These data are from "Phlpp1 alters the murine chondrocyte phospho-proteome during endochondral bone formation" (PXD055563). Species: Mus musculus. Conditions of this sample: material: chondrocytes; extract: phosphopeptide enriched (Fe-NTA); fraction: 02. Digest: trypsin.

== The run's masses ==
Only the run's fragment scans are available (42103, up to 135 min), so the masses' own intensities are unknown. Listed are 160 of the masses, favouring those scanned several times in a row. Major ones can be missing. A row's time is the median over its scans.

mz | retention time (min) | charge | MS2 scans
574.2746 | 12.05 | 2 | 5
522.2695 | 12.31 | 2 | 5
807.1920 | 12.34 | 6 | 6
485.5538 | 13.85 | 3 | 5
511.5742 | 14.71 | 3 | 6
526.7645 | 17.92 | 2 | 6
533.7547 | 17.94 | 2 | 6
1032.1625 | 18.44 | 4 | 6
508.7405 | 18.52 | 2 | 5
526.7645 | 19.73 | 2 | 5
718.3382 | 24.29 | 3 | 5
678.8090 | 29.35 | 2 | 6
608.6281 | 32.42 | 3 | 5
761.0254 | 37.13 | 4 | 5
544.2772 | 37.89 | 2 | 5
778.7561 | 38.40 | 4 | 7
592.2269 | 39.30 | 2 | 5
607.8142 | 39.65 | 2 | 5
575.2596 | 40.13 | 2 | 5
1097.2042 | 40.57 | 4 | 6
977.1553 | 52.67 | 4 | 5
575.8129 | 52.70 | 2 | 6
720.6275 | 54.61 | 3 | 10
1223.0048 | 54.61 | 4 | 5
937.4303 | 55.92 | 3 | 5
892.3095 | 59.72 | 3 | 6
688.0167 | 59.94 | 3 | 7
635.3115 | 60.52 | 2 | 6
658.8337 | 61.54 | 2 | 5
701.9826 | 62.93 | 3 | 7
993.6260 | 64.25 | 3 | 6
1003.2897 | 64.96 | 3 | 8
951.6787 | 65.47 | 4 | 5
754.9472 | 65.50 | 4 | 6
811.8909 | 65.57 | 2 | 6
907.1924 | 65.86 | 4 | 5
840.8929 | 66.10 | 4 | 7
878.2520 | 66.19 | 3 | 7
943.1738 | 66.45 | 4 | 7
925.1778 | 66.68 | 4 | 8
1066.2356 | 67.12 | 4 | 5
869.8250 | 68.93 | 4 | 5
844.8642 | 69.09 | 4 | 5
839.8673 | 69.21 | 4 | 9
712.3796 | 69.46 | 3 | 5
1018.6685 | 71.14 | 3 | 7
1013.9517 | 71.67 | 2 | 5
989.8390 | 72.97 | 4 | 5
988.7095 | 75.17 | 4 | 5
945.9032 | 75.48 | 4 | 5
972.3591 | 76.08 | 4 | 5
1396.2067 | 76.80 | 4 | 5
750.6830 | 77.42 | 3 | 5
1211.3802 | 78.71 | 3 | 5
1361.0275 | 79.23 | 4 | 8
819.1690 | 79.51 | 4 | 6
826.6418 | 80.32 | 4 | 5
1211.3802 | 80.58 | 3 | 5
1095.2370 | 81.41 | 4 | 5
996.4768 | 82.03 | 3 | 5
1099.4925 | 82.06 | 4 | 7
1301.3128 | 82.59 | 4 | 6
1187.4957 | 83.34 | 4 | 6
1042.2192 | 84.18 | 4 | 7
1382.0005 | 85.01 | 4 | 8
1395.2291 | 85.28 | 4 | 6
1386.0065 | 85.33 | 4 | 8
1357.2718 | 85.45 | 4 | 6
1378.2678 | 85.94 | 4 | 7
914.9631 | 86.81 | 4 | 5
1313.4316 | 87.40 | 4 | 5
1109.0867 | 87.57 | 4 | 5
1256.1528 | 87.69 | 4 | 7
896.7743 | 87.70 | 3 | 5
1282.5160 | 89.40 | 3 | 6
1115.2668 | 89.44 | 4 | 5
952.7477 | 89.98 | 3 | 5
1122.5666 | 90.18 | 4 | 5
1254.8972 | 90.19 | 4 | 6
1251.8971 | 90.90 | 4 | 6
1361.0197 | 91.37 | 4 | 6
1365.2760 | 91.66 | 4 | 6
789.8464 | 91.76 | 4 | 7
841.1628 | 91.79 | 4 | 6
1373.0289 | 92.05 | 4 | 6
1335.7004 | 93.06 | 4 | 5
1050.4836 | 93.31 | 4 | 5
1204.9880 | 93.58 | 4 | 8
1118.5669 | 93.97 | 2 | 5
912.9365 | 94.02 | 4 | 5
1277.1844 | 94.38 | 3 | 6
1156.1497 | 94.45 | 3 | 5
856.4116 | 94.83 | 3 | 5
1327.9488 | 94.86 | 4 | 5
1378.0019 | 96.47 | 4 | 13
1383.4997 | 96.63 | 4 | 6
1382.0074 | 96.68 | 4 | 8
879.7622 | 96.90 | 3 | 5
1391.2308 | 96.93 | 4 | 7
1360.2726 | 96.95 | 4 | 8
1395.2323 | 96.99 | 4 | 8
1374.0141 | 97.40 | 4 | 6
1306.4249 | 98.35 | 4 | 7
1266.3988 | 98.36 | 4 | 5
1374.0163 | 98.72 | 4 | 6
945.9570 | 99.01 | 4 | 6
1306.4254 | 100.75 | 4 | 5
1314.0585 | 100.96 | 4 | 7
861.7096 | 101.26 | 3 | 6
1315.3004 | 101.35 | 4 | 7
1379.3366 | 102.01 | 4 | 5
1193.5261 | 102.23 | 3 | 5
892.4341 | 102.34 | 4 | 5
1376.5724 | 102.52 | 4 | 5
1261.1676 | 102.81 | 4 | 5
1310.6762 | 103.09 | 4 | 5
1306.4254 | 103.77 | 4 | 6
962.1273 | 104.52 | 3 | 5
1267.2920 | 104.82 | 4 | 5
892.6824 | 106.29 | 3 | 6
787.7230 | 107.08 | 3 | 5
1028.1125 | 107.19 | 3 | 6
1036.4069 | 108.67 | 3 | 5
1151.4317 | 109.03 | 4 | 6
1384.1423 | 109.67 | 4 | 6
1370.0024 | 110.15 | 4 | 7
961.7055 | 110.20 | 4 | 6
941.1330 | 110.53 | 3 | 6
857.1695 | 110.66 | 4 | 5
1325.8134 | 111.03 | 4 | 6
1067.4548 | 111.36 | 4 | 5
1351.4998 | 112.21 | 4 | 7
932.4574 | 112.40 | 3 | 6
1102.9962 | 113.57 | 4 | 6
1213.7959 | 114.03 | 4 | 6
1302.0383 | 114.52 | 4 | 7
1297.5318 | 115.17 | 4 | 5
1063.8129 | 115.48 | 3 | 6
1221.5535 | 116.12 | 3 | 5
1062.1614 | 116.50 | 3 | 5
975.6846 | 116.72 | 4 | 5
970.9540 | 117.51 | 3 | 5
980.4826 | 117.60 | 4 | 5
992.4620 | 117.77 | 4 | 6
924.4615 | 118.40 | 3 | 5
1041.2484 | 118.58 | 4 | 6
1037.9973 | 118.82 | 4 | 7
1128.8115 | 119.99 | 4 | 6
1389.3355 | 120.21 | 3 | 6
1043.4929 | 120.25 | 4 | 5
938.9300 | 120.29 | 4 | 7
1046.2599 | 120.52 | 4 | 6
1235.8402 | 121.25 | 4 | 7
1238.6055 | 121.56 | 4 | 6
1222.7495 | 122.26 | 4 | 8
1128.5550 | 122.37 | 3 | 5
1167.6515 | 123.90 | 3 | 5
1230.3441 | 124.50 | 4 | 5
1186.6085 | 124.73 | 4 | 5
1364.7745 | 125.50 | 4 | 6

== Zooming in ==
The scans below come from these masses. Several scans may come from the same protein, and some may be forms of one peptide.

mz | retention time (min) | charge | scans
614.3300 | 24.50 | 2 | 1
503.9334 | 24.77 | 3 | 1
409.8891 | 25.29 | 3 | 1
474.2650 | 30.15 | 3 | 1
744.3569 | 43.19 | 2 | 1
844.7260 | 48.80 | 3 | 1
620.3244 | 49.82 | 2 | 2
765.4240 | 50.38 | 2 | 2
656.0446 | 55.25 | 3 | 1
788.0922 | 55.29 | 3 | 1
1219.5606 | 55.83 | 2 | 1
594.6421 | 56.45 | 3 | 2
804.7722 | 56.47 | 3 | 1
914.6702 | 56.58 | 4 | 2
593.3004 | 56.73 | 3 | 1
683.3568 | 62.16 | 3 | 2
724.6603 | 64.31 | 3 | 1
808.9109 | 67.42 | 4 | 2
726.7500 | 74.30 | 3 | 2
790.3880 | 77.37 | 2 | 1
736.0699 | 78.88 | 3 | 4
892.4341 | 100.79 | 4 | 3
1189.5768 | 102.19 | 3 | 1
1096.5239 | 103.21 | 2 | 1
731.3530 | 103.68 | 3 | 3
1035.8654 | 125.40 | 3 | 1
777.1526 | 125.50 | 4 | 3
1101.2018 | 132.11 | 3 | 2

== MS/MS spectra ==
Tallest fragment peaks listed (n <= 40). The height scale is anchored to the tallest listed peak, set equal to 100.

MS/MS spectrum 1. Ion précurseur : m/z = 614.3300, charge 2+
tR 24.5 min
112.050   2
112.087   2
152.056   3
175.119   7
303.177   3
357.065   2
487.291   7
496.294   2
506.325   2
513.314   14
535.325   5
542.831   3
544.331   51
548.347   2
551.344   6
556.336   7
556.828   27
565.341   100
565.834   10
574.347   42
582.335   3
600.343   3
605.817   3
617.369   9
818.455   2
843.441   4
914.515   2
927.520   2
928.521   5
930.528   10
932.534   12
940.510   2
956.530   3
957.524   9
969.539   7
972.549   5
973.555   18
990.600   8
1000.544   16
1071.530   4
Ions assigned: 175.119 (y1 +R), 303.177 (y2 +Q), 513.314 (y4 +PI), 548.347 (b2 +[TMTpro]-SR), 496.294 (y4-NH3), 582.335 (y5-H3PO4), 617.369 (b3-H3PO4), 565.341 (prec-H3PO4++), 605.817 (prec-NH3++), 112.087 (R-NH3 immonium)
Ranked matches: {"[TMTpro]-SRS[Phospho]PIQR": 0.75, "[TMTpro]-SRS[Phospho]PLQR": 0.15}
From: E3 ubiquitin-protein ligase RNF6 (Rnf6, Q9DBU5) (or a close relative)

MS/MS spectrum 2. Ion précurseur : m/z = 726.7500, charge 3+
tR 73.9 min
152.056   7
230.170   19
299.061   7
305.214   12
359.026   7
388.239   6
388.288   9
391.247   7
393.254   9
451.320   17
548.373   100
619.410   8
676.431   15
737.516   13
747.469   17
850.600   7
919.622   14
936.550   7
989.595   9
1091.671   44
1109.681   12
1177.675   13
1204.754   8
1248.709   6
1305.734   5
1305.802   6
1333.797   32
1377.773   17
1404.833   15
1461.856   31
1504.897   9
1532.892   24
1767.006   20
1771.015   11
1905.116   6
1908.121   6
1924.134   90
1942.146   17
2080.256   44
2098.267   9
Ions assigned: 451.320 (y1 +K[TMTpro]), 548.373 (y2 +P), 619.410 (y3 +A), 676.431 (y4 +G), 747.469 (y5 +A), 989.595 (y7 +LE), 737.516 (b1 +[TMTpro]-K[TMTpro]), 850.600 (b2 +L), 919.622 (b3-H3PO4), 1091.671 (b5-H3PO4), 1204.754 (b6-H3PO4), 1333.797 (b7-H3PO4), 1404.833 (b8-H3PO4), 1461.856 (b9-H3PO4), 1532.892 (b10-H3PO4), 305.214 (cleaved tag)
Ranked matches: {"[TMTpro]-K[TMTpro]LS[Phospho]GDLEAGAPK[TMTpro]": 0.99}
From: Treacle protein (Tcof1, O08784)

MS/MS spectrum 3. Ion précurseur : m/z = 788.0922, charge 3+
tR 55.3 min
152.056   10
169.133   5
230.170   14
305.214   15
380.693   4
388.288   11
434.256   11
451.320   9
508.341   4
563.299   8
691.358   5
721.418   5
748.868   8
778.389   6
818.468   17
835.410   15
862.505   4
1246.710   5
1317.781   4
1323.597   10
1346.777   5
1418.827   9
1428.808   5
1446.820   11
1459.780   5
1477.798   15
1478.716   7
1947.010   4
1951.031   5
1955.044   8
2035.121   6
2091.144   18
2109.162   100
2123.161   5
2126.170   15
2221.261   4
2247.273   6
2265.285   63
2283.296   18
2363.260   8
Ions assigned: 451.320 (y1 +K[TMTpro]), 508.341 (y2 +G), 862.505 (b5), 1246.710 (b9), 1446.820 (b11 +VT), 721.418 (y5-H3PO4), 818.468 (y6-H3PO4), 1428.808 (b11-H2O), 1418.827 (a11), 305.214 (cleaved tag)
Ranked matches: {"[TMTpro]-SSQVRPVSTVTPGSS[Phospho]GK[TMTpro]": 0.55, "[TMTpro]-SSQVRPVSTVTPGS[Phospho]SGK[TMTpro]": 0.35}
From: Treacle protein (Tcof1, O08784)

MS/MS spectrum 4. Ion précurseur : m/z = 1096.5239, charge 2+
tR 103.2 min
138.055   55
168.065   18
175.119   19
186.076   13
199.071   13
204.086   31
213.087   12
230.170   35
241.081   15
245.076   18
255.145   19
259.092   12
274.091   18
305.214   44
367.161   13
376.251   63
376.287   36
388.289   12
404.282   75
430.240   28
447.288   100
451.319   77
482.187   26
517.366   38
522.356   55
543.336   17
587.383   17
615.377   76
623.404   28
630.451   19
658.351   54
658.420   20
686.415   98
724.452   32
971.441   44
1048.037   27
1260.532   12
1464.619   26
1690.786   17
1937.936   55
Ions assigned: 175.119 (y1 +R), 430.240 (y4 +ASP), 658.351 (y6 +VE), 404.282 (b1 +[TMTpro]-V), 517.366 (b2 +L), 630.451 (b3 +L), 255.145 (y2-NH3), 971.441 (y9-H3PO4), 1260.532 (y12-H3PO4), 1464.619 (y14-H3PO4), 1690.786 (y16-H3PO4), 376.287 (a1), 305.214 (cleaved tag)
Ranked matches: {"[TMTpro]-VLLGFSSDES[Phospho]DVEASPR": 0.45, "[TMTpro]-VLLGFS[Phospho]SDESDVEASPR": 0.35, "[TMTpro]-VLLGFSS[Phospho]DESDVEASPR": 0.15}
From: Inner nuclear membrane protein Man1 (Lemd3, Q9WU40)

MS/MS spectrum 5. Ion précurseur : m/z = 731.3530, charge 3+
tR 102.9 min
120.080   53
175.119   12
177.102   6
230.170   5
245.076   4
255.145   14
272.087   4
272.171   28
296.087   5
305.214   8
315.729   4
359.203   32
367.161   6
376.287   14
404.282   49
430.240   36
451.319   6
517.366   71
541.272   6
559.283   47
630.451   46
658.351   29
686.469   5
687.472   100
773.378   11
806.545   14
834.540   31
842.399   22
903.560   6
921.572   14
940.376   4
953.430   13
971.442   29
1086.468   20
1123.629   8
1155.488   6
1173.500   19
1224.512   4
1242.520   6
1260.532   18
Ions assigned: 175.119 (y1 +R), 272.171 (y2 +P), 359.203 (y3 +S), 430.240 (y4 +A), 559.283 (y5 +E), 658.351 (y6 +V), 773.378 (y7 +D), 940.376 (y8 +S[Phospho]), 404.282 (b1 +[TMTpro]-V), 517.366 (b2 +L), 630.451 (b3 +L), 687.472 (b4 +G), 834.540 (b5 +F), 921.572 (b6 +S), 1123.629 (b8 +SD), 255.145 (y2-NH3), 541.272 (y5-H2O), 842.399 (y8-H3PO4), 971.442 (y9-H3PO4), 1086.468 (y10-H3PO4), 1173.500 (y11-H3PO4), 1260.532 (y12-H3PO4), 903.560 (b6-H2O), 376.287 (a1), 806.545 (a5), 245.076 (internal DE), 120.080 (F immonium), 305.214 (cleaved tag)
Ranked matches: {"[TMTpro]-VLLGFSSDES[Phospho]DVEASPR": 0.99}
From: Inner nuclear membrane protein Man1 (Lemd3, Q9WU40)

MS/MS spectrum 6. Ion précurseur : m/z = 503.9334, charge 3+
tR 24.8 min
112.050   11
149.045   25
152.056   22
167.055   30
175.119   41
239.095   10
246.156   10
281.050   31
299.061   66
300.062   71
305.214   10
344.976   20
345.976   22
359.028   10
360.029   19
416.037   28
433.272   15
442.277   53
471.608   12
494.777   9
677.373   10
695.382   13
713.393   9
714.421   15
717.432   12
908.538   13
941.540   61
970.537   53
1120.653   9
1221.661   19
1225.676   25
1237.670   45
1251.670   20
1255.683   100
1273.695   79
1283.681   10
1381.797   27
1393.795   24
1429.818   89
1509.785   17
Ions assigned: 175.119 (y1 +R), 246.156 (y2 +A), 442.277 (y4 +PV), 433.272 (b1 +[TMTpro]-Q), 717.432 (b3 +QR), 695.382 (y7-H3PO4), 970.537 (b6-H3PO4), 1509.785 (prec), 305.214 (cleaved tag)
Ranked matches: {"[TMTpro]-QQRPSS[Phospho]PVAR": 0.90, "[TMTpro]-QQRPS[Phospho]SPVAR": 0.05}
From: E3 ubiquitin-protein ligase RNF6 (Rnf6, Q9DBU5)

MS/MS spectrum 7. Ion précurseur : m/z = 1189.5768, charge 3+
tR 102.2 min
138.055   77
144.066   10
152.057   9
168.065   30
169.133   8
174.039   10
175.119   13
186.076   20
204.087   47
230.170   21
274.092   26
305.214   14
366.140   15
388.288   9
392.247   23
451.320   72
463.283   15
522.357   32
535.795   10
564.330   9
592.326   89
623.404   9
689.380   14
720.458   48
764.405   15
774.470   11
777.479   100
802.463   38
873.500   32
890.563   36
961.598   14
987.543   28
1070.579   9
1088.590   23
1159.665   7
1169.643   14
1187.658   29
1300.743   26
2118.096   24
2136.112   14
Ions assigned: 451.320 (y1 +K[TMTpro]), 522.357 (y2 +A), 623.404 (y3 +T), 720.458 (y4 +P), 777.479 (y5 +G), 890.563 (y6 +L), 961.598 (y7 +A), 392.247 (b1 +[TMTpro]-S), 463.283 (b2 +A), 592.326 (b3 +E), 689.380 (b4 +P), 802.463 (b5 +L), 873.500 (b6 +A), 987.543 (b7 +N), 1088.590 (b8 +T), 1187.658 (b9 +V), 1300.743 (b10 +L), 1070.579 (b8-H2O), 1169.643 (b9-H2O), 564.330 (a3), 774.470 (a5), 1159.665 (a9), 305.214 (cleaved tag)
Ranked matches: {"[TMTpro]-SAEPLANTVLAS[Phospho]ET[Phospho]EEEGNAQALGPTAK[TMTpro]": 0.99}
From: Treacle protein (Tcof1, O08784)

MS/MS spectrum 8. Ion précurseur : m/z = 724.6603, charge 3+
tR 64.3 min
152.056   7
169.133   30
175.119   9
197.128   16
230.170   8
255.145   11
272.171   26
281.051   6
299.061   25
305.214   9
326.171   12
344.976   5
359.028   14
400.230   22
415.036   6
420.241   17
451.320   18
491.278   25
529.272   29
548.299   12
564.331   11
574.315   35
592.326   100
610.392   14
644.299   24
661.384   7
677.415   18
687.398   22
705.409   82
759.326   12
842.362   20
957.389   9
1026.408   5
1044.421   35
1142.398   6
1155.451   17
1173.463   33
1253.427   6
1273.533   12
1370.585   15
Ions assigned: 175.119 (y1 +R), 272.171 (y2 +P), 400.230 (y4 +GA), 529.272 (y5 +E), 644.299 (y6 +D), 759.326 (y7 +D), 1142.398 (y10 +SDT[Phospho]), 420.241 (b1 +[TMTpro]-D), 491.278 (b2 +A), 592.326 (b3 +T), 705.409 (b4 +I), 255.145 (y2-NH3), 842.362 (y8-H3PO4), 957.389 (y9-H3PO4), 1044.421 (y10-H3PO4), 1173.463 (y11-H3PO4), 1253.427 (y11-H2O), 574.315 (b3-H2O), 687.398 (b4-H2O), 564.331 (a3), 677.415 (a4), 169.133 (internal PV-CO), 197.128 (internal PV), 326.171 (internal PVE), 305.214 (cleaved tag)
Ranked matches: {"[TMTpro]-DATIPVESDT[Phospho]DDEGAPR": 0.98}
From: 60S ribosomal export protein NMD3 (Nmd3, Q99L48)

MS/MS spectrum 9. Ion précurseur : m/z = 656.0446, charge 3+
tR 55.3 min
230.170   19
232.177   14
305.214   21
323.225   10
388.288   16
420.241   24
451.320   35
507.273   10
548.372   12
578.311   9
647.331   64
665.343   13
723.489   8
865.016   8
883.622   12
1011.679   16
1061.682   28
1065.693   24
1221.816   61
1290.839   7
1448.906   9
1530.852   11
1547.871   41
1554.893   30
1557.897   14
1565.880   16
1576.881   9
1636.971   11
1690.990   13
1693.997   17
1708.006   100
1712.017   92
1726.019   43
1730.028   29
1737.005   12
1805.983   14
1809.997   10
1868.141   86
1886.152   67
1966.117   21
Ions assigned: 451.320 (y1 +K[TMTpro]), 883.622 (y2 +K[TMTpro]), 1011.679 (y3 +Q), 1221.816 (y5 +PI), 420.241 (b1 +[TMTpro]-D), 507.273 (b2 +S), 578.311 (b3 +A), 1290.839 (y6-H3PO4), 1448.906 (y8-H3PO4), 647.331 (b4-H3PO4), 1966.117 (prec), 305.214 (cleaved tag)
Ranked matches: {"[TMTpro]-DSAS[Phospho]PIQK[TMTpro]K[TMTpro]": 0.99}
From: Treacle protein (Tcof1, O08784)

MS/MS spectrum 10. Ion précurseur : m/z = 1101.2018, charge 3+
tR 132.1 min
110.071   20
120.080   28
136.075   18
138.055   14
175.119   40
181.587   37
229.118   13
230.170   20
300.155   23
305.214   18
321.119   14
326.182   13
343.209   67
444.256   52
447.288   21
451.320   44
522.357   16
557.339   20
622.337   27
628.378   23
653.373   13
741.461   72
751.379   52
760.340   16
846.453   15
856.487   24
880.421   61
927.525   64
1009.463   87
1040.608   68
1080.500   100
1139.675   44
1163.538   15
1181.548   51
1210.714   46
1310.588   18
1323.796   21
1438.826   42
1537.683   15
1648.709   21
Ions assigned: 175.119 (y1 +R), 343.209 (y3 +PA), 444.256 (y4 +T), 557.339 (y5 +L), 628.378 (y6 +A), 741.461 (y7 +L), 856.487 (y8 +D), 927.525 (y9 +A), 1040.608 (y10 +L), 1139.675 (y11 +V), 1210.714 (y12 +A), 1323.796 (y13 +L), 1438.826 (y14 +D), 622.337 (b3 +[TMTpro]-STE), 751.379 (b4 +E), 880.421 (b5 +E), 1009.463 (b6 +E), 1080.500 (b7 +A), 1181.548 (b8 +T), 1310.588 (b9 +E), 326.182 (y3-NH3), 1163.538 (b8-H2O), 1537.683 (b12-H3PO4), 229.118 (internal EV), 300.155 (internal DLA), 305.214 (cleaved tag)
Ranked matches: {"[TMTpro]-STEEEEATES[Phospho]GTEVDLAVLADLALTPAR": 0.60, "[TMTpro]-STEEEEATESGT[Phospho]EVDLAVLADLALTPAR": 0.35}
From: Histone-lysine N-methyltransferase SETD1A (Setd1a, E9PYH6)

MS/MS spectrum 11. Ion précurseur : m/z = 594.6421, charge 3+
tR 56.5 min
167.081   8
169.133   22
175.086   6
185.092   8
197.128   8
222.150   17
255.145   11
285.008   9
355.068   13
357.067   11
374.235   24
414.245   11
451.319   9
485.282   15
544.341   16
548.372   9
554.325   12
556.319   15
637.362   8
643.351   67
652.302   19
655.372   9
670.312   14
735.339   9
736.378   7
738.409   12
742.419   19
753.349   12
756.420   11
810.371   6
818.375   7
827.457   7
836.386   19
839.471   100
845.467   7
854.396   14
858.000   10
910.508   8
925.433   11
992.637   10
Ions assigned: 414.245 (y4), 485.282 (y5 +A), 556.319 (y6 +A), 643.351 (y7 +S), 742.419 (y8 +V), 839.471 (y9 +P), 910.508 (y10 +A), 670.312 (b3 +[TMTpro]-S[Phospho]PT), 255.145 (y2-NH3), 652.302 (b3-H2O), 753.349 (b4-H2O), 854.396 (b5-H2O), 845.467 (b6-H3PO4), 925.433 (b6-H2O), 169.133 (internal PV-CO), 197.128 (internal PV)
Ranked matches: {"[TMTpro]-S[Phospho]PTTTAPVSAAAAPR": 0.99}
From: ETS-related transcription factor Elf-2 (Elf2, Q9JHC9)

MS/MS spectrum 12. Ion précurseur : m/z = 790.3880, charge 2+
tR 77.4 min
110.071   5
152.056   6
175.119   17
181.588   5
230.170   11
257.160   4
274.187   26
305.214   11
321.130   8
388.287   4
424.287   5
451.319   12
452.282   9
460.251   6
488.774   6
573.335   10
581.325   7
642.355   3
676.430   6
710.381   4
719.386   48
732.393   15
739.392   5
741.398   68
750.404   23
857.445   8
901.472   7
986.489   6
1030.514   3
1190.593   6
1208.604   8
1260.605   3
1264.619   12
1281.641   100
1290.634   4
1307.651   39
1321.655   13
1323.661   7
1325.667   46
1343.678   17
Ions assigned: 175.119 (y1 +R), 274.187 (y2 +V), 460.251 (y4 +GE), 573.335 (y5 +L), 452.282 (b1 +[TMTpro]-F), 581.325 (b2 +E), 739.392 (b4 +GT), 257.160 (y2-NH3), 642.355 (y6-H3PO4), 901.472 (y9-H3PO4), 1030.514 (y10-H3PO4), 1208.604 (b9-H3PO4), 424.287 (a1), 741.398 (prec-H3PO4++), 305.214 (cleaved tag)
Ranked matches: {"[TMTpro]-FEGTTS[Phospho]LGEVR": 0.85, "[TMTpro]-FEGTT[Phospho]SLGEVR": 0.15}
From: Vacuolar protein sorting-associated protein 26B (Vps26b, Q8C0E2)

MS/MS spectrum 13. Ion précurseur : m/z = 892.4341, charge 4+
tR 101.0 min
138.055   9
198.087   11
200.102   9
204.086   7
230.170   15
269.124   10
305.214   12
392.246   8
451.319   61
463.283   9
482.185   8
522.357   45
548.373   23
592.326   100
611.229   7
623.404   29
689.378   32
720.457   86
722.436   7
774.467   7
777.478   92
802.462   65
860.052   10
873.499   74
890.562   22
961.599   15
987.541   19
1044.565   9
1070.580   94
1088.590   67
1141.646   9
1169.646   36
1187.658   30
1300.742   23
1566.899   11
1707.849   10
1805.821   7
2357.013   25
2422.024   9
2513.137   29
The same neutral mass as scan 7, in a different charge state. Recurring here: scan 7's b10, y1, y2, y3, y4, y5, y6 and y7.
Ions assigned: 451.319 (y1 +K[TMTpro]), 522.357 (y2 +A), 623.404 (y3 +T), 720.457 (y4 +P), 777.478 (y5 +G), 890.562 (y6 +L), 961.599 (y7 +A), 392.246 (b1 +[TMTpro]-S), 463.283 (b2 +A), 592.326 (b3 +E), 689.378 (b4 +P), 802.462 (b5 +L), 873.499 (b6 +A), 987.541 (b7 +N), 1088.590 (b8 +T), 1187.658 (b9 +V), 1300.742 (b10 +L), 1070.580 (b8-H2O), 1169.646 (b9-H2O), 774.467 (a5), 200.102 (internal AQ), 305.214 (cleaved tag)
Ranked matches: {"[TMTpro]-SAEPLANTVLAS[Phospho]ET[Phospho]EEEGNAQALGPTAK[TMTpro]": 0.99}
From: Treacle protein (Tcof1, O08784)

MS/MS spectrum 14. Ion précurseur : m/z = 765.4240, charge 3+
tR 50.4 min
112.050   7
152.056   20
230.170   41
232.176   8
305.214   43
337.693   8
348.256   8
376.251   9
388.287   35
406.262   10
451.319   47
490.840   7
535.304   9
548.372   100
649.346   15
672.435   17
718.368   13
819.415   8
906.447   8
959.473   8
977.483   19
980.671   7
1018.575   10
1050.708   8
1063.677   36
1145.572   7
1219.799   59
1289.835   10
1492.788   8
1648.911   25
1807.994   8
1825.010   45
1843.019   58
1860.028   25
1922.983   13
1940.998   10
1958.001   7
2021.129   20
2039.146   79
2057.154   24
Ions assigned: 451.319 (y1 +K[TMTpro]), 548.372 (y2 +P), 980.671 (y3 +K[TMTpro]), 490.840 (y3++), 1219.799 (y6 +PAA), 406.262 (b1 +[TMTpro]-T), 535.304 (b2 +E), 649.346 (b3 +N), 718.368 (b4-H3PO4), 819.415 (b5-H3PO4), 906.447 (b6-H3PO4), 977.483 (b7-H3PO4), 1145.572 (b9-H3PO4), 1648.911 (b11-H3PO4), 672.435 (internal PAAK[TMTpro]), 305.214 (cleaved tag)
Ranked matches: {"[TMTpro]-TENS[Phospho]TSAPAAK[TMTpro]PK[TMTpro]": 0.75, "[TMTpro]-TENSTS[Phospho]APAAK[TMTpro]PK[TMTpro]": 0.10, "[TMTpro]-TENST[Phospho]SAPAAK[TMTpro]PK[TMTpro]": 0.10}
From: Histone H1.0 (H1-0, P10922)

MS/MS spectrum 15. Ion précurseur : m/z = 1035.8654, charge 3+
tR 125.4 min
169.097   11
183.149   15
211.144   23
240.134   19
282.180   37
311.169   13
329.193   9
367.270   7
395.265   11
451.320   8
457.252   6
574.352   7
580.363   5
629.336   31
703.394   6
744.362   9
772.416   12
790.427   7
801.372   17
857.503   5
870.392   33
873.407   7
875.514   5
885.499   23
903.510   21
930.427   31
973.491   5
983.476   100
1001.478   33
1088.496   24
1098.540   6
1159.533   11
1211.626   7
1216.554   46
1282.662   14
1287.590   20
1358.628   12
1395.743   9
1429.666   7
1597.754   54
Ions assigned: 329.193 (y3 +GPR), 457.252 (y5 +GA), 629.336 (y7 +TA), 744.362 (y8 +D), 873.407 (y9 +E), 930.427 (y10 +G), 1088.496 (y12 +SA), 1159.533 (y13 +A), 1216.554 (y14 +G), 1287.590 (y15 +A), 1358.628 (y16 +A), 1429.666 (y17 +A), 1597.754 (y19 +PA), 801.372 (b4), 1001.478 (b6 +SI), 1098.540 (b7 +P), 1211.626 (b8 +L), 1282.662 (b9 +A), 1395.743 (b10 +L), 574.352 (b3-H3PO4), 703.394 (b4-H3PO4), 790.427 (b5-H3PO4), 870.392 (b5-H2O), 903.510 (b6-H3PO4), 983.476 (b6-H2O), 973.491 (a6), 169.097 (internal PA), 183.149 (internal IP-CO), 211.144 (internal IP), 240.134 (internal PAA), 282.180 (internal PLA), 311.169 (internal PAAA), 395.265 (internal IPLA)
Ranked matches: {"[TMTpro]-SS[Phospho]LESIPLALLPAAAAGASAGEDTAGAGPR": 0.70, "[TMTpro]-S[Phospho]SLESIPLALLPAAAAGASAGEDTAGAGPR": 0.25}
From: Exocyst complex component 8 (Exoc8, Q6PGF7)

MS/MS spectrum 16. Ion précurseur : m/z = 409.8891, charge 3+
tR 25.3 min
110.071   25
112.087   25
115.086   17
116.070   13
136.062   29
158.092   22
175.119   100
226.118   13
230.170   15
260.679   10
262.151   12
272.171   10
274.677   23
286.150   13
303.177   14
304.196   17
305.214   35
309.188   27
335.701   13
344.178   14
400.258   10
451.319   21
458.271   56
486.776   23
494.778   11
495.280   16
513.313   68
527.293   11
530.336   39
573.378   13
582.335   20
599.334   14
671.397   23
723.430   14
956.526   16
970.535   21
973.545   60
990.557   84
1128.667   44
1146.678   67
Ions assigned: 175.119 (y1 +R), 303.177 (y2 +Q), 513.313 (y4 +PI), 274.677 (b2++ +[TMTpro]-SR), 158.092 (y1-NH3), 286.150 (y2-NH3), 582.335 (y5-H3PO4), 530.336 (b2-H2O), 309.188 (b3-H3PO4++), 112.087 (R-NH3 immonium), 305.214 (cleaved tag)
Ranked matches: {"[TMTpro]-SRS[Phospho]PIQR": 0.80, "[TMTpro]-SRS[Phospho]PLQR": 0.15}
From: E3 ubiquitin-protein ligase RNF6 (Rnf6, Q9DBU5) (or a close relative)

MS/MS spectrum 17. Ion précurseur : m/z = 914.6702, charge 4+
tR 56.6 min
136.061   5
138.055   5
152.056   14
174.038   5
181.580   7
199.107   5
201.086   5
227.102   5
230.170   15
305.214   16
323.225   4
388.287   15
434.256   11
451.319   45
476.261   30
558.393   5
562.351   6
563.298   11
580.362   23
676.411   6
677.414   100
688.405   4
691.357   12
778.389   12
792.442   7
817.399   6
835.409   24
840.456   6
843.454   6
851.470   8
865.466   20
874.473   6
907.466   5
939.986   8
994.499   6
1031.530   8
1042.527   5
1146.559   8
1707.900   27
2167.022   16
Ions assigned: 451.319 (y1 +K[TMTpro]), 580.362 (y2 +E), 677.414 (y3 +P), 792.442 (y4 +D), 907.466 (y5 +D), 994.499 (y6 +S), 434.256 (b1 +[TMTpro]-E), 563.298 (b2 +E), 691.357 (b3 +Q), 778.389 (b4 +S), 835.409 (b5 +G), 1031.530 (b7 +PV), 1146.559 (b8 +D), 1707.900 (b10 +EK[TMTpro]), 939.986 (b12++ +GN), 562.351 (y2-H2O), 817.399 (b5-H2O), 199.107 (internal PE-CO), 201.086 (internal EA), 227.102 (internal PE), 305.214 (cleaved tag)
Ranked matches: {"[TMTpro]-EEQSGPVDEK[TMTpro]GNDS[Phospho]DGEAESDDPEK[TMTpro]": 0.95}
From: Vacuolar protein sorting-associated protein 4B (Vps4b, P46467)

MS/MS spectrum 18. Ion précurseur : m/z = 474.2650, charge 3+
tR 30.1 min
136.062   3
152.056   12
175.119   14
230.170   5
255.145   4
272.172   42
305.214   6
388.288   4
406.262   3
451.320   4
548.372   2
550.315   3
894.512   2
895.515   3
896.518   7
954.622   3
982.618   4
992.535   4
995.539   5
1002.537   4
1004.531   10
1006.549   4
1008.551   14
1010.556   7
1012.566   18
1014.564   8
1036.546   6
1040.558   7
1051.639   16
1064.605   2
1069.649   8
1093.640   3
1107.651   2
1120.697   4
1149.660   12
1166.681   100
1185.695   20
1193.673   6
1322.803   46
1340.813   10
Ions assigned: 175.119 (y1 +R), 272.172 (y2 +P), 406.262 (b1 +[TMTpro]-T), 550.315 (b3 +SG), 982.618 (b4 +K[TMTpro]), 255.145 (y2-NH3), 1051.639 (b5-H3PO4), 954.622 (a4), 305.214 (cleaved tag)
Ranked matches: {"[TMTpro]-TSGK[TMTpro]S[Phospho]PR": 0.99}
From: Treacle protein (Tcof1, O08784)

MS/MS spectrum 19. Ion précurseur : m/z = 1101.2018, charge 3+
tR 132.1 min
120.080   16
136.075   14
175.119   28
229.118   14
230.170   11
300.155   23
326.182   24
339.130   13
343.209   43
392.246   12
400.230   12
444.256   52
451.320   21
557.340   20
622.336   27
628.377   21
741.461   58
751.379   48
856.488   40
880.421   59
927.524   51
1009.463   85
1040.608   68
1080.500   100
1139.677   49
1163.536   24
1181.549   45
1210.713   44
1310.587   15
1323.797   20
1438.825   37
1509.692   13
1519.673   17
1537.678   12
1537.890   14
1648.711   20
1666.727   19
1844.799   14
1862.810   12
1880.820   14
Ions assigned: 175.119 (y1 +R), 343.209 (y3 +PA), 444.256 (y4 +T), 557.340 (y5 +L), 628.377 (y6 +A), 741.461 (y7 +L), 856.488 (y8 +D), 927.524 (y9 +A), 1040.608 (y10 +L), 1139.677 (y11 +V), 1210.713 (y12 +A), 1323.797 (y13 +L), 1438.825 (y14 +D), 1537.890 (y15 +V), 392.246 (b1 +[TMTpro]-S), 622.336 (b3 +TE), 751.379 (b4 +E), 880.421 (b5 +E), 1009.463 (b6 +E), 1080.500 (b7 +A), 1181.549 (b8 +T), 1310.587 (b9 +E), 326.182 (y3-NH3), 1163.536 (b8-H2O), 1537.678 (b12-H3PO4), 1666.727 (b13-H3PO4), 1880.820 (b15-H3PO4), 229.118 (internal EV), 300.155 (internal DLA)
Ranked matches: {"[TMTpro]-STEEEEATES[Phospho]GTEVDLAVLADLALTPAR": 0.60, "[TMTpro]-STEEEEATESGT[Phospho]EVDLAVLADLALTPAR": 0.35}
From: Histone-lysine N-methyltransferase SETD1A (Setd1a, E9PYH6)

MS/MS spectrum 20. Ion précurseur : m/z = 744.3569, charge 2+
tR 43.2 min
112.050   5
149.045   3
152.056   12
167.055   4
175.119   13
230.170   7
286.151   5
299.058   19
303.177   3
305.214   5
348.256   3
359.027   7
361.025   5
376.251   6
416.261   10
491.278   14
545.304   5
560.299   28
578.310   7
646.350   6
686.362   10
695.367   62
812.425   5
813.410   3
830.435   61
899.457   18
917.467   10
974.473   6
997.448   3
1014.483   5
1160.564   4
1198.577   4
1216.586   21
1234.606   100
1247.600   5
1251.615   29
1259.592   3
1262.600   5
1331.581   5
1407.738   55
Ions assigned: 175.119 (y1 +R), 303.177 (y2 +Q), 416.261 (y3 +I), 545.304 (y4 +E), 646.350 (y5 +T), 830.435 (y7 +PS), 376.251 (b1 +[TMTpro]-A), 491.278 (b2 +D), 286.151 (y2-NH3), 812.425 (y7-H2O), 813.410 (y7-NH3), 899.457 (y8-H3PO4), 1014.483 (y9-H3PO4), 560.299 (b3-H3PO4), 974.473 (b7-H3PO4), 348.256 (a1), 695.367 (prec-H3PO4++), 305.214 (cleaved tag)
Ranked matches: {"[TMTpro]-ADS[Phospho]PSTEIQR": 0.98}
From: Coiled-coil domain-containing protein 57 (Ccdc57, Q6PHN1)

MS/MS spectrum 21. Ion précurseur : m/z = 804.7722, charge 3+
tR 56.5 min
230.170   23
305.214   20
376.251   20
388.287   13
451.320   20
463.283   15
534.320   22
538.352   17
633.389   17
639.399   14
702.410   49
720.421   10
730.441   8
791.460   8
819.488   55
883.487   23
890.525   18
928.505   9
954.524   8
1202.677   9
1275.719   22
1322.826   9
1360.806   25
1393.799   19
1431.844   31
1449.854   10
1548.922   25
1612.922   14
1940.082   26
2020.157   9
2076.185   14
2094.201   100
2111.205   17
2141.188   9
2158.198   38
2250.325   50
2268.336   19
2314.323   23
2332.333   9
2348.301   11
Ions assigned: 451.320 (y1 +K[TMTpro]), 538.352 (y2 +S), 639.399 (y3 +T), 883.487 (y5 +PM[Oxidation]), 954.524 (y6 +A), 1612.922 (y9 +PEK[TMTpro]), 376.251 (b1 +[TMTpro]-A), 463.283 (b2 +S), 534.320 (b3 +A), 633.389 (b4 +V), 819.488 (y5-CH4SO), 890.525 (y6-CH4SO), 1322.826 (y7-CH4SO), 1548.922 (y9-CH4SO), 702.410 (b5-H3PO4), 928.505 (b7-H3PO4), 1360.806 (b8-H3PO4), 1431.844 (b9-H3PO4), 730.441 (internal PEK[TMTpro]A), 305.214 (cleaved tag)
Ranked matches: {"[TMTpro]-ASAVS[Phospho]PEK[TMTpro]APM[Oxidation]TSK[TMTpro]": 0.99}
From: Treacle protein (Tcof1, O08784)

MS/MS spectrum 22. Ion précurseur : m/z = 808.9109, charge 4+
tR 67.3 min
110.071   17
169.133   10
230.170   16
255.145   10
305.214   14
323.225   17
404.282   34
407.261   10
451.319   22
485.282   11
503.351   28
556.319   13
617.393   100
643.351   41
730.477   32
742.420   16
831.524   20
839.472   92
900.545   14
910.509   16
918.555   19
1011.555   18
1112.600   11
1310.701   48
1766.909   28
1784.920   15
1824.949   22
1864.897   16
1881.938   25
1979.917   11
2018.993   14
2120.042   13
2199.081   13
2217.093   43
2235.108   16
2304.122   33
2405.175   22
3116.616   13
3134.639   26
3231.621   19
Against scan 11, this peptide measures about 1450.71 Da heavier. Recurring here: scan 11's y5, y6, y7, y8, y9 and y10.
Ions assigned: 485.282 (y5), 556.319 (y6 +A), 643.351 (y7 +S), 742.420 (y8 +V), 839.472 (y9 +P), 910.509 (y10 +A), 1011.555 (y11 +T), 1112.600 (y12 +T), 1310.701 (y14 +PT), 1864.897 (y19), 1979.917 (y20 +D), 404.282 (b1 +[TMTpro]-V), 503.351 (b2 +V), 617.393 (b3 +N), 730.477 (b4 +I), 831.524 (b5 +T), 918.555 (b6 +S), 255.145 (y2-NH3), 1766.909 (y19-H3PO4), 1881.938 (y20-H3PO4), 2018.993 (y21-H3PO4), 2120.042 (y22-H3PO4), 2217.093 (y23-H3PO4), 2304.122 (y24-H3PO4), 2405.175 (y25-H3PO4), 900.545 (b6-H2O), 1824.949 (b15-H3PO4), 110.071 (H immonium), 305.214 (cleaved tag)
Ranked matches: {"[TMTpro]-VVNITSPTHDGSSRS[Phospho]PTTTAPVSAAAAPR": 0.80, "[TMTpro]-VVNITSPTHDGS[Phospho]SRSPTTTAPVSAAAAPR": 0.10, "[TMTpro]-VVNITSPTHDGSS[Phospho]RSPTTTAPVSAAAAPR": 0.10}
From: ETS-related transcription factor Elf-2 (Elf2, Q9JHC9)

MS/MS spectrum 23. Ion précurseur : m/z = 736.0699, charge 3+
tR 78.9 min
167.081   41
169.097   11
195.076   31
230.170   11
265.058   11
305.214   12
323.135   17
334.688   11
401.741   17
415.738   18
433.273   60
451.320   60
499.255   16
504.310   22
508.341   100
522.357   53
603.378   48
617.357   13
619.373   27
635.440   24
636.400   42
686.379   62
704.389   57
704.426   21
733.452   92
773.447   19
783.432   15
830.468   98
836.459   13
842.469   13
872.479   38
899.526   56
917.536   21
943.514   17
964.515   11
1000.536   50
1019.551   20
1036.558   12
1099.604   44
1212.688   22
Ions assigned: 451.320 (y1 +K[TMTpro]), 522.357 (y2 +A), 635.440 (y3 +L), 433.273 (b2 +[TMTpro]-AG), 504.310 (b3 +A), 603.378 (b4 +V), 704.426 (b5 +T), 1036.558 (b9), 773.447 (b6-H2O), 305.214 (cleaved tag)
Ranked matches: {"[TMTpro]-AGAVTSSASLSS[Phospho]PALAK[TMTpro]": 0.65, "[TMTpro]-AGAVTSSASLS[Phospho]SPALAK[TMTpro]": 0.20, "[TMTpro]-AGAVTS[Phospho]SASLSSPALAK[TMTpro]": 0.05}
From: Treacle protein (Tcof1, O08784)

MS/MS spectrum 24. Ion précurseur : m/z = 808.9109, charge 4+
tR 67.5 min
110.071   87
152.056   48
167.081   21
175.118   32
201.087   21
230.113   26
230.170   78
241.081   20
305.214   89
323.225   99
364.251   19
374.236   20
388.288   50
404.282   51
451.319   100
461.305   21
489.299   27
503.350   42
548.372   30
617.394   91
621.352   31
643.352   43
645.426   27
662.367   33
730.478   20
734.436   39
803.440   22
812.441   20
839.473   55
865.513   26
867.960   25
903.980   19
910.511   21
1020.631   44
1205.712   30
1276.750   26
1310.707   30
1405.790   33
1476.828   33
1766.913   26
Against scan 11, this peptide measures about 1450.71 Da heavier. Shared peaks include that scan's y7, y9 and y10.
Ions assigned: 175.118 (y1 +R), 643.352 (y7), 839.473 (y9 +PV), 910.511 (y10 +A), 1310.707 (y14), 404.282 (b1 +[TMTpro]-V), 503.350 (b2 +V), 617.394 (b3 +N), 730.478 (b4 +I), 1766.913 (y19-H2O), 230.113 (internal SAA), 110.071 (H immonium), 305.214 (cleaved tag)
Ranked matches: {"[TMTpro]-VVNITS[Phospho]PTHDGSSRSPTTTAPVSAAAAPR": 0.55, "[TMTpro]-VVNIT[Phospho]SPTHDGSSRSPTTTAPVSAAAAPR": 0.15, "[TMTpro]-VVNITSPTHDGSSRS[Phospho]PTTTAPVSAAAAPR": 0.10}
From: ETS-related transcription factor Elf-2 (Elf2, Q9JHC9), if the peptide is right

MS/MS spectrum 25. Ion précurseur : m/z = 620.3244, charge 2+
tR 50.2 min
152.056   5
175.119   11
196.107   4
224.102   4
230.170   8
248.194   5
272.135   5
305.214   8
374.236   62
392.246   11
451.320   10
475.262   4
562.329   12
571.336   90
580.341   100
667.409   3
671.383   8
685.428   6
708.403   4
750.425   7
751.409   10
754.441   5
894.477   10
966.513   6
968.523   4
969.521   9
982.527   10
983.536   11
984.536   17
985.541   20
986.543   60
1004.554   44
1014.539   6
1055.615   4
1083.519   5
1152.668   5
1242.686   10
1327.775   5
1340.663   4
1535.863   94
Ions assigned: 175.119 (y1 +R), 475.262 (y4 +SVN), 671.383 (y6 +PV), 272.135 (y2-NH3), 750.425 (y7-H2O), 751.409 (y7-NH3), 667.409 (b4-H3PO4), 754.441 (b5-H3PO4), 571.336 (prec-H3PO4++), 305.214 (cleaved tag)
Ranked matches: {"[TMTpro]-S[Phospho]PPVSVNR": 0.99}
From: Treacle protein (Tcof1, O08784)

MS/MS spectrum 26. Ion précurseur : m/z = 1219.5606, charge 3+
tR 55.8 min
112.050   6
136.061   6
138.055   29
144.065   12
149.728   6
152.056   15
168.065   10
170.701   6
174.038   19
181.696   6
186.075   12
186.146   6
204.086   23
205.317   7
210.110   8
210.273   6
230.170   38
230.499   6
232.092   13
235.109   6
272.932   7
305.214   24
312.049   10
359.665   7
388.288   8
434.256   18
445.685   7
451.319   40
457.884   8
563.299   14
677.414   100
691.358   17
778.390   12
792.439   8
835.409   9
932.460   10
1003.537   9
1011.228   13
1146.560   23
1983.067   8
Ions assigned: 451.319 (y1 +K[TMTpro]), 677.414 (y3 +PE), 792.439 (y4 +D), 434.256 (b1 +[TMTpro]-E), 563.299 (b2 +E), 691.358 (b3 +Q), 778.390 (b4 +S), 835.409 (b5 +G), 932.460 (b6 +P), 1146.560 (b8 +VD), 305.214 (cleaved tag)
Ranked matches: {"[TMTpro]-EEQSGPVDEK[TMTpro]GNDSDGEAES[Phospho]DDPEK[TMTpro] via the M+1 peak": 0.60, "[TMTpro]-EEQSGPVDEK[TMTpro]GNDS[Phospho]DGEAESDDPEK[TMTpro] via the M+1 peak": 0.30}
From: Vacuolar protein sorting-associated protein 4B (Vps4b, P46467)

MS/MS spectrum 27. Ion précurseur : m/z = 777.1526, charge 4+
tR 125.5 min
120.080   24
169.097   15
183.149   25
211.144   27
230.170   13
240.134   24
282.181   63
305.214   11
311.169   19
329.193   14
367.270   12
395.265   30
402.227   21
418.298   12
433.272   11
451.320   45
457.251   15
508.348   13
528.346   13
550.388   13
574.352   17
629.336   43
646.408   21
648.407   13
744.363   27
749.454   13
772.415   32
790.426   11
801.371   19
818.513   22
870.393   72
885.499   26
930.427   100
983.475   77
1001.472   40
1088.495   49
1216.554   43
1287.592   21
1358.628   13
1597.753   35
Ions assigned: 329.193 (y3 +GPR), 457.251 (y5 +GA), 629.336 (y7 +TA), 744.363 (y8 +D), 930.427 (y10 +GE), 1088.495 (y12 +SA), 1216.554 (y14 +GA), 1287.592 (y15 +A), 1358.628 (y16 +A), 1597.753 (y19 +PAA), 801.371 (b4), 574.352 (b3-H3PO4), 790.426 (b5-H3PO4), 870.393 (b5-H2O), 983.475 (b6-H2O), 169.097 (internal PA), 183.149 (internal IP-CO), 211.144 (internal IP), 240.134 (internal PAA), 282.181 (internal PLA), 311.169 (internal PAAA), 395.265 (internal IPLA), 508.348 (internal PLALL), 305.214 (cleaved tag)
Ranked matches: {"[TMTpro]-SS[Phospho]LESIPLALLPAAAAGASAGEDTAGAGPR": 0.55, "[TMTpro]-S[Phospho]SLESIPLALLPAAAAGASAGEDTAGAGPR": 0.35}
From: Exocyst complex component 8 (Exoc8, Q6PGF7)

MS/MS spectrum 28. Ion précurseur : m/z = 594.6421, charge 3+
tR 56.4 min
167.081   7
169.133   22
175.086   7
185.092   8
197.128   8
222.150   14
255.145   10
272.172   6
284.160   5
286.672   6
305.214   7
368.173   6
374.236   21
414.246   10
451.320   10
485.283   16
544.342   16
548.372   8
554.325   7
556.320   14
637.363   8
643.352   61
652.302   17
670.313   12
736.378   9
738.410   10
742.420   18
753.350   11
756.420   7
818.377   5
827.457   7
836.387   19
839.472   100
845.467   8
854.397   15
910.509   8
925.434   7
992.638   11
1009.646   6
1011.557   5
Same precursor as scan 11 and at about the same time. Shared peaks include that scan's b3, y4, y5, y6, y7, y8, y9 and y10.
Ions assigned: 272.172 (y2 +PR), 414.246 (y4 +AA), 485.283 (y5 +A), 556.320 (y6 +A), 643.352 (y7 +S), 742.420 (y8 +V), 839.472 (y9 +P), 910.509 (y10 +A), 1011.557 (y11 +T), 670.313 (b3 +[TMTpro]-S[Phospho]PT), 255.145 (y2-NH3), 652.302 (b3-H2O), 753.350 (b4-H2O), 854.397 (b5-H2O), 845.467 (b6-H3PO4), 925.434 (b6-H2O), 169.133 (internal PV-CO), 197.128 (internal PV), 284.160 (internal PVS), 305.214 (cleaved tag)
Ranked matches: {"[TMTpro]-S[Phospho]PTTTAPVSAAAAPR": 0.99}
From: ETS-related transcription factor Elf-2 (Elf2, Q9JHC9)

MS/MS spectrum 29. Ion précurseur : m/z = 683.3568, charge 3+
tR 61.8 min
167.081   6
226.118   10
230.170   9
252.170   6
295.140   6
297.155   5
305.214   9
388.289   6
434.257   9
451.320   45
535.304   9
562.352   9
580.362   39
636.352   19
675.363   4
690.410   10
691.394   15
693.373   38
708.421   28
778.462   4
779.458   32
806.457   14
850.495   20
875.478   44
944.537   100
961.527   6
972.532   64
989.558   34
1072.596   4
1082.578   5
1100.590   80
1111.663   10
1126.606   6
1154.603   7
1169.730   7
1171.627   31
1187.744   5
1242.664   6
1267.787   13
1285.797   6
Ions assigned: 451.320 (y1 +K[TMTpro]), 580.362 (y2 +E), 708.421 (y3 +Q), 779.458 (y4 +A), 850.495 (y5 +A), 434.257 (b1 +[TMTpro]-E), 535.304 (b2 +T), 636.352 (b3 +T), 693.373 (b4 +G), 806.457 (b5 +L), 562.352 (y2-H2O), 690.410 (y3-H2O), 691.394 (y3-NH3), 961.527 (y6-NH3), 675.363 (b4-H2O), 875.478 (b6-H3PO4), 972.532 (b7-H3PO4), 1100.590 (b8-H3PO4), 1171.627 (b9-H3PO4), 1242.664 (b10-H3PO4), 778.462 (a5), 226.118 (internal PQ), 297.155 (internal PQA), 305.214 (cleaved tag)
Ranked matches: {"[TMTpro]-ETTGLS[Phospho]PQAAQEK[TMTpro]": 0.99}
From: Zinc finger protein with KRAB and SCAN domains 1 (Zkscan1, Q8BGS3)

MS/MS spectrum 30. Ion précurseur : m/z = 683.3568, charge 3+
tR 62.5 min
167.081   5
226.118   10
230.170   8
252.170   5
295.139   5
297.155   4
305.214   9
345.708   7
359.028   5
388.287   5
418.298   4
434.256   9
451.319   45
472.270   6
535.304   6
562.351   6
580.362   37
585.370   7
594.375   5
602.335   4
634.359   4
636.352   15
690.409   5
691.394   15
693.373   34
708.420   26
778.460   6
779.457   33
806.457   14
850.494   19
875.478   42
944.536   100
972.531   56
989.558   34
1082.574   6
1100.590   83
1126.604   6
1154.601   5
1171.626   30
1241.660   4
Same precursor as scan 29. Shared peaks include scan 29's b3, b4, b5, y1, y2, y3, y4 and y5.
Ions assigned: 451.319 (y1 +K[TMTpro]), 580.362 (y2 +E), 708.420 (y3 +Q), 779.457 (y4 +A), 850.494 (y5 +A), 434.256 (b1 +[TMTpro]-E), 535.304 (b2 +T), 636.352 (b3 +T), 693.373 (b4 +G), 806.457 (b5 +L), 562.351 (y2-H2O), 690.409 (y3-H2O), 691.394 (y3-NH3), 345.708 (y3-H2O++), 875.478 (b6-H3PO4), 972.531 (b7-H3PO4), 1100.590 (b8-H3PO4), 1171.626 (b9-H3PO4), 778.460 (a5), 226.118 (internal PQ), 297.155 (internal PQA), 305.214 (cleaved tag)
Ranked matches: {"[TMTpro]-ETTGLS[Phospho]PQAAQEK[TMTpro]": 0.99}
From: Zinc finger protein with KRAB and SCAN domains 1 (Zkscan1, Q8BGS3)

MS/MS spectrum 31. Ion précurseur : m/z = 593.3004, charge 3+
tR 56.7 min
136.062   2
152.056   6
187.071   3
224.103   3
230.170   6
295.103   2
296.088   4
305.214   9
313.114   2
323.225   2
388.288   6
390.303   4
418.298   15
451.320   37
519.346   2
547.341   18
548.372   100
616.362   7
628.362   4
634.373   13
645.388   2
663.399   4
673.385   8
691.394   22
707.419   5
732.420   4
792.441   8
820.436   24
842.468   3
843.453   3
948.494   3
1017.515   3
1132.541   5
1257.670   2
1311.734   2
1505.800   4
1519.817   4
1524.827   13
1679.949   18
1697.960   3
Ions assigned: 451.320 (y1 +K[TMTpro]), 548.372 (y2 +P), 663.399 (y3 +D), 418.298 (b1 +[TMTpro]-L), 547.341 (b2 +E), 634.373 (b3 +S), 691.394 (b4 +G), 820.436 (b5 +E), 948.494 (b6 +Q), 645.388 (y3-H2O), 732.420 (y4-H3PO4), 616.362 (b3-H2O), 673.385 (b4-H2O), 1017.515 (b7-H3PO4), 1132.541 (b8-H3PO4), 390.303 (a1), 519.346 (a2), 792.441 (a5), 187.071 (internal GE), 305.214 (cleaved tag)
Ranked matches: {"[TMTpro]-LESGEQS[Phospho]DPK[TMTpro]": 0.99}
From: Treacle protein (Tcof1, O08784)

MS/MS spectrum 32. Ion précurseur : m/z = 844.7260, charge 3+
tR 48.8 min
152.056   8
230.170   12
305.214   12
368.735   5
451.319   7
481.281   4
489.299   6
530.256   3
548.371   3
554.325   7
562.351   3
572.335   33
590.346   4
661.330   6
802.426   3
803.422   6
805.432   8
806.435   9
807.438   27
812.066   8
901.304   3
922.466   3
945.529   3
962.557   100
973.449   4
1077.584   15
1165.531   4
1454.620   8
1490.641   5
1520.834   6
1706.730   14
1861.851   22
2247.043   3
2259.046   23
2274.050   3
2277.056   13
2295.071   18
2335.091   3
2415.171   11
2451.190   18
Ions assigned: 451.319 (y1 +K[TMTpro]), 368.735 (y3++ +RE), 962.557 (y5 +PE), 1077.584 (y6 +D), 661.330 (y8++ +ED), 489.299 (b2 +[TMTpro]-PS), 562.351 (y2-H2O), 945.529 (y5-NH3), 973.449 (y14-H3PO4++), 572.335 (b3-H3PO4), 812.066 (prec-H3PO4+++), 305.214 (cleaved tag)
Ranked matches: {"[TMTpro]-PST[Phospho]PAEEDEDDPEREK[TMTpro]": 0.90}
From: Histone-lysine N-methyltransferase SETD1A (Setd1a, E9PYH6)

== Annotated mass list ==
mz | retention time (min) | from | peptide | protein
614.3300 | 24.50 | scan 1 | [TMTpro]-SRS[Phospho]PIQR (I or L uncertain) | Rnf6 (or a close relative)
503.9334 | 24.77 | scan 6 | [TMTpro]-QQRPSS[Phospho]PVAR (site uncertain) | Rnf6
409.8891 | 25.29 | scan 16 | [TMTpro]-SRS[Phospho]PIQR (I or L uncertain) | Rnf6 (or a close relative)
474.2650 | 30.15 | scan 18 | [TMTpro]-TSGK[TMTpro]S[Phospho]PR | Tcof1
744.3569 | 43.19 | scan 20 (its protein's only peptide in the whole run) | [TMTpro]-ADS[Phospho]PSTEIQR | Ccdc57 (rests on one peptide)
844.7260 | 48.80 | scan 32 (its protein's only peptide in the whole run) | [TMTpro]-PST[Phospho]PAEEDEDDPEREK[TMTpro] | Setd1a (rests on one peptide)
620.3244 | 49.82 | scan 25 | [TMTpro]-S[Phospho]PPVSVNR | Tcof1
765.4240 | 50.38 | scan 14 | [TMTpro]-TENS[Phospho]TSAPAAK[TMTpro]PK[TMTpro] (site uncertain) | H1-0
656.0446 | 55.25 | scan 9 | [TMTpro]-DSAS[Phospho]PIQK[TMTpro]K[TMTpro] | Tcof1
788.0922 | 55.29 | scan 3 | [TMTpro]-SSQVRPVSTVTPGSS[Phospho]GK[TMTpro] (site uncertain) | Tcof1
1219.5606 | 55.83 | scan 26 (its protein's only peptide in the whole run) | [TMTpro]-EEQSGPVDEK[TMTpro]GNDSDGEAES[Phospho]DDPEK[TMTpro] via the M+1 peak (site uncertain) | Vps4b (rests on one peptide)
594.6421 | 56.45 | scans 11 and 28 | [TMTpro]-S[Phospho]PTTTAPVSAAAAPR | Elf2
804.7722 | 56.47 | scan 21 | [TMTpro]-ASAVS[Phospho]PEK[TMTpro]APM[Oxidation]TSK[TMTpro] | Tcof1
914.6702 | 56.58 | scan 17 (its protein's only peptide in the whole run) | [TMTpro]-EEQSGPVDEK[TMTpro]GNDS[Phospho]DGEAESDDPEK[TMTpro] | Vps4b (rests on one peptide)
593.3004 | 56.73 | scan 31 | [TMTpro]-LESGEQS[Phospho]DPK[TMTpro] | Tcof1
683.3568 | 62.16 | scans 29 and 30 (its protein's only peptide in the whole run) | [TMTpro]-ETTGLS[Phospho]PQAAQEK[TMTpro] | Zkscan1 (rests on one peptide)
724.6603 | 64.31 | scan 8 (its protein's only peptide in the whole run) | [TMTpro]-DATIPVESDT[Phospho]DDEGAPR | Nmd3 (rests on one peptide)
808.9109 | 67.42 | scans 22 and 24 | [TMTpro]-VVNITSPTHDGSSRS[Phospho]PTTTAPVSAAAAPR (site uncertain) | Elf2
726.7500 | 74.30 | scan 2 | [TMTpro]-K[TMTpro]LS[Phospho]GDLEAGAPK[TMTpro] | Tcof1
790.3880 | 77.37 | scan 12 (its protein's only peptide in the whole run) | [TMTpro]-FEGTTS[Phospho]LGEVR (site uncertain) | Vps26b (rests on one peptide)
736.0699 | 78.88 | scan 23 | [TMTpro]-AGAVTSSASLSS[Phospho]PALAK[TMTpro] (site uncertain) | Tcof1
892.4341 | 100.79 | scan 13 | [TMTpro]-SAEPLANTVLAS[Phospho]ET[Phospho]EEEGNAQALGPTAK[TMTpro] | Tcof1
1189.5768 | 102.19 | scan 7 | [TMTpro]-SAEPLANTVLAS[Phospho]ET[Phospho]EEEGNAQALGPTAK[TMTpro] | Tcof1
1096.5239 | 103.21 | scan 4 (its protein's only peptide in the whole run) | [TMTpro]-VLLGFSSDES[Phospho]DVEASPR (site uncertain) | Lemd3 (rests on one peptide)
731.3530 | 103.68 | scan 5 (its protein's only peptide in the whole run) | [TMTpro]-VLLGFSSDES[Phospho]DVEASPR | Lemd3 (rests on one peptide)
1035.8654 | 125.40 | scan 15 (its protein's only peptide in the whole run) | [TMTpro]-SS[Phospho]LESIPLALLPAAAAGASAGEDTAGAGPR (site uncertain) | Exoc8 (rests on one peptide)
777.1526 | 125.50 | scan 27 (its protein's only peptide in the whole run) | [TMTpro]-SS[Phospho]LESIPLALLPAAAAGASAGEDTAGAGPR (site uncertain) | Exoc8 (rests on one peptide)
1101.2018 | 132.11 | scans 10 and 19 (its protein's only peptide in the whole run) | [TMTpro]-STEEEEATES[Phospho]GTEVDLAVLADLALTPAR (site uncertain) | Setd1a (rests on one peptide)

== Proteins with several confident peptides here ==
- Scans 1, 6 and 16: 2 peptides of E3 ubiquitin-protein ligase RNF6 (Rnf6, Q9DBU5). These scans cover residues 178-187 and 299-305 of its 667 residues. 1 of the peptides could also come from a close relative.
- Scans 2, 3, 7, 9, 13, 18, 21, 23, 25 and 31: 9 peptides of Treacle protein (Tcof1, O08784). These scans cover residues 158-185, 369-375, 443-459, 582-598, 843-850, 1189-1200, 1212-1225, 1261-1270 and 1300-1308 of its 1320 residues.
- Scans 10, 19 and 32: 2 peptides of Histone-lysine N-methyltransferase SETD1A (Setd1a, E9PYH6). These scans cover residues 929-944 and 1246-1273 of its 1716 residues.
- Scans 11, 22 and 28: 2 peptides of ETS-related transcription factor Elf-2 (Elf2, Q9JHC9). These scans cover residues 358-386 of its 593 residues. Scan 24 may belong here too.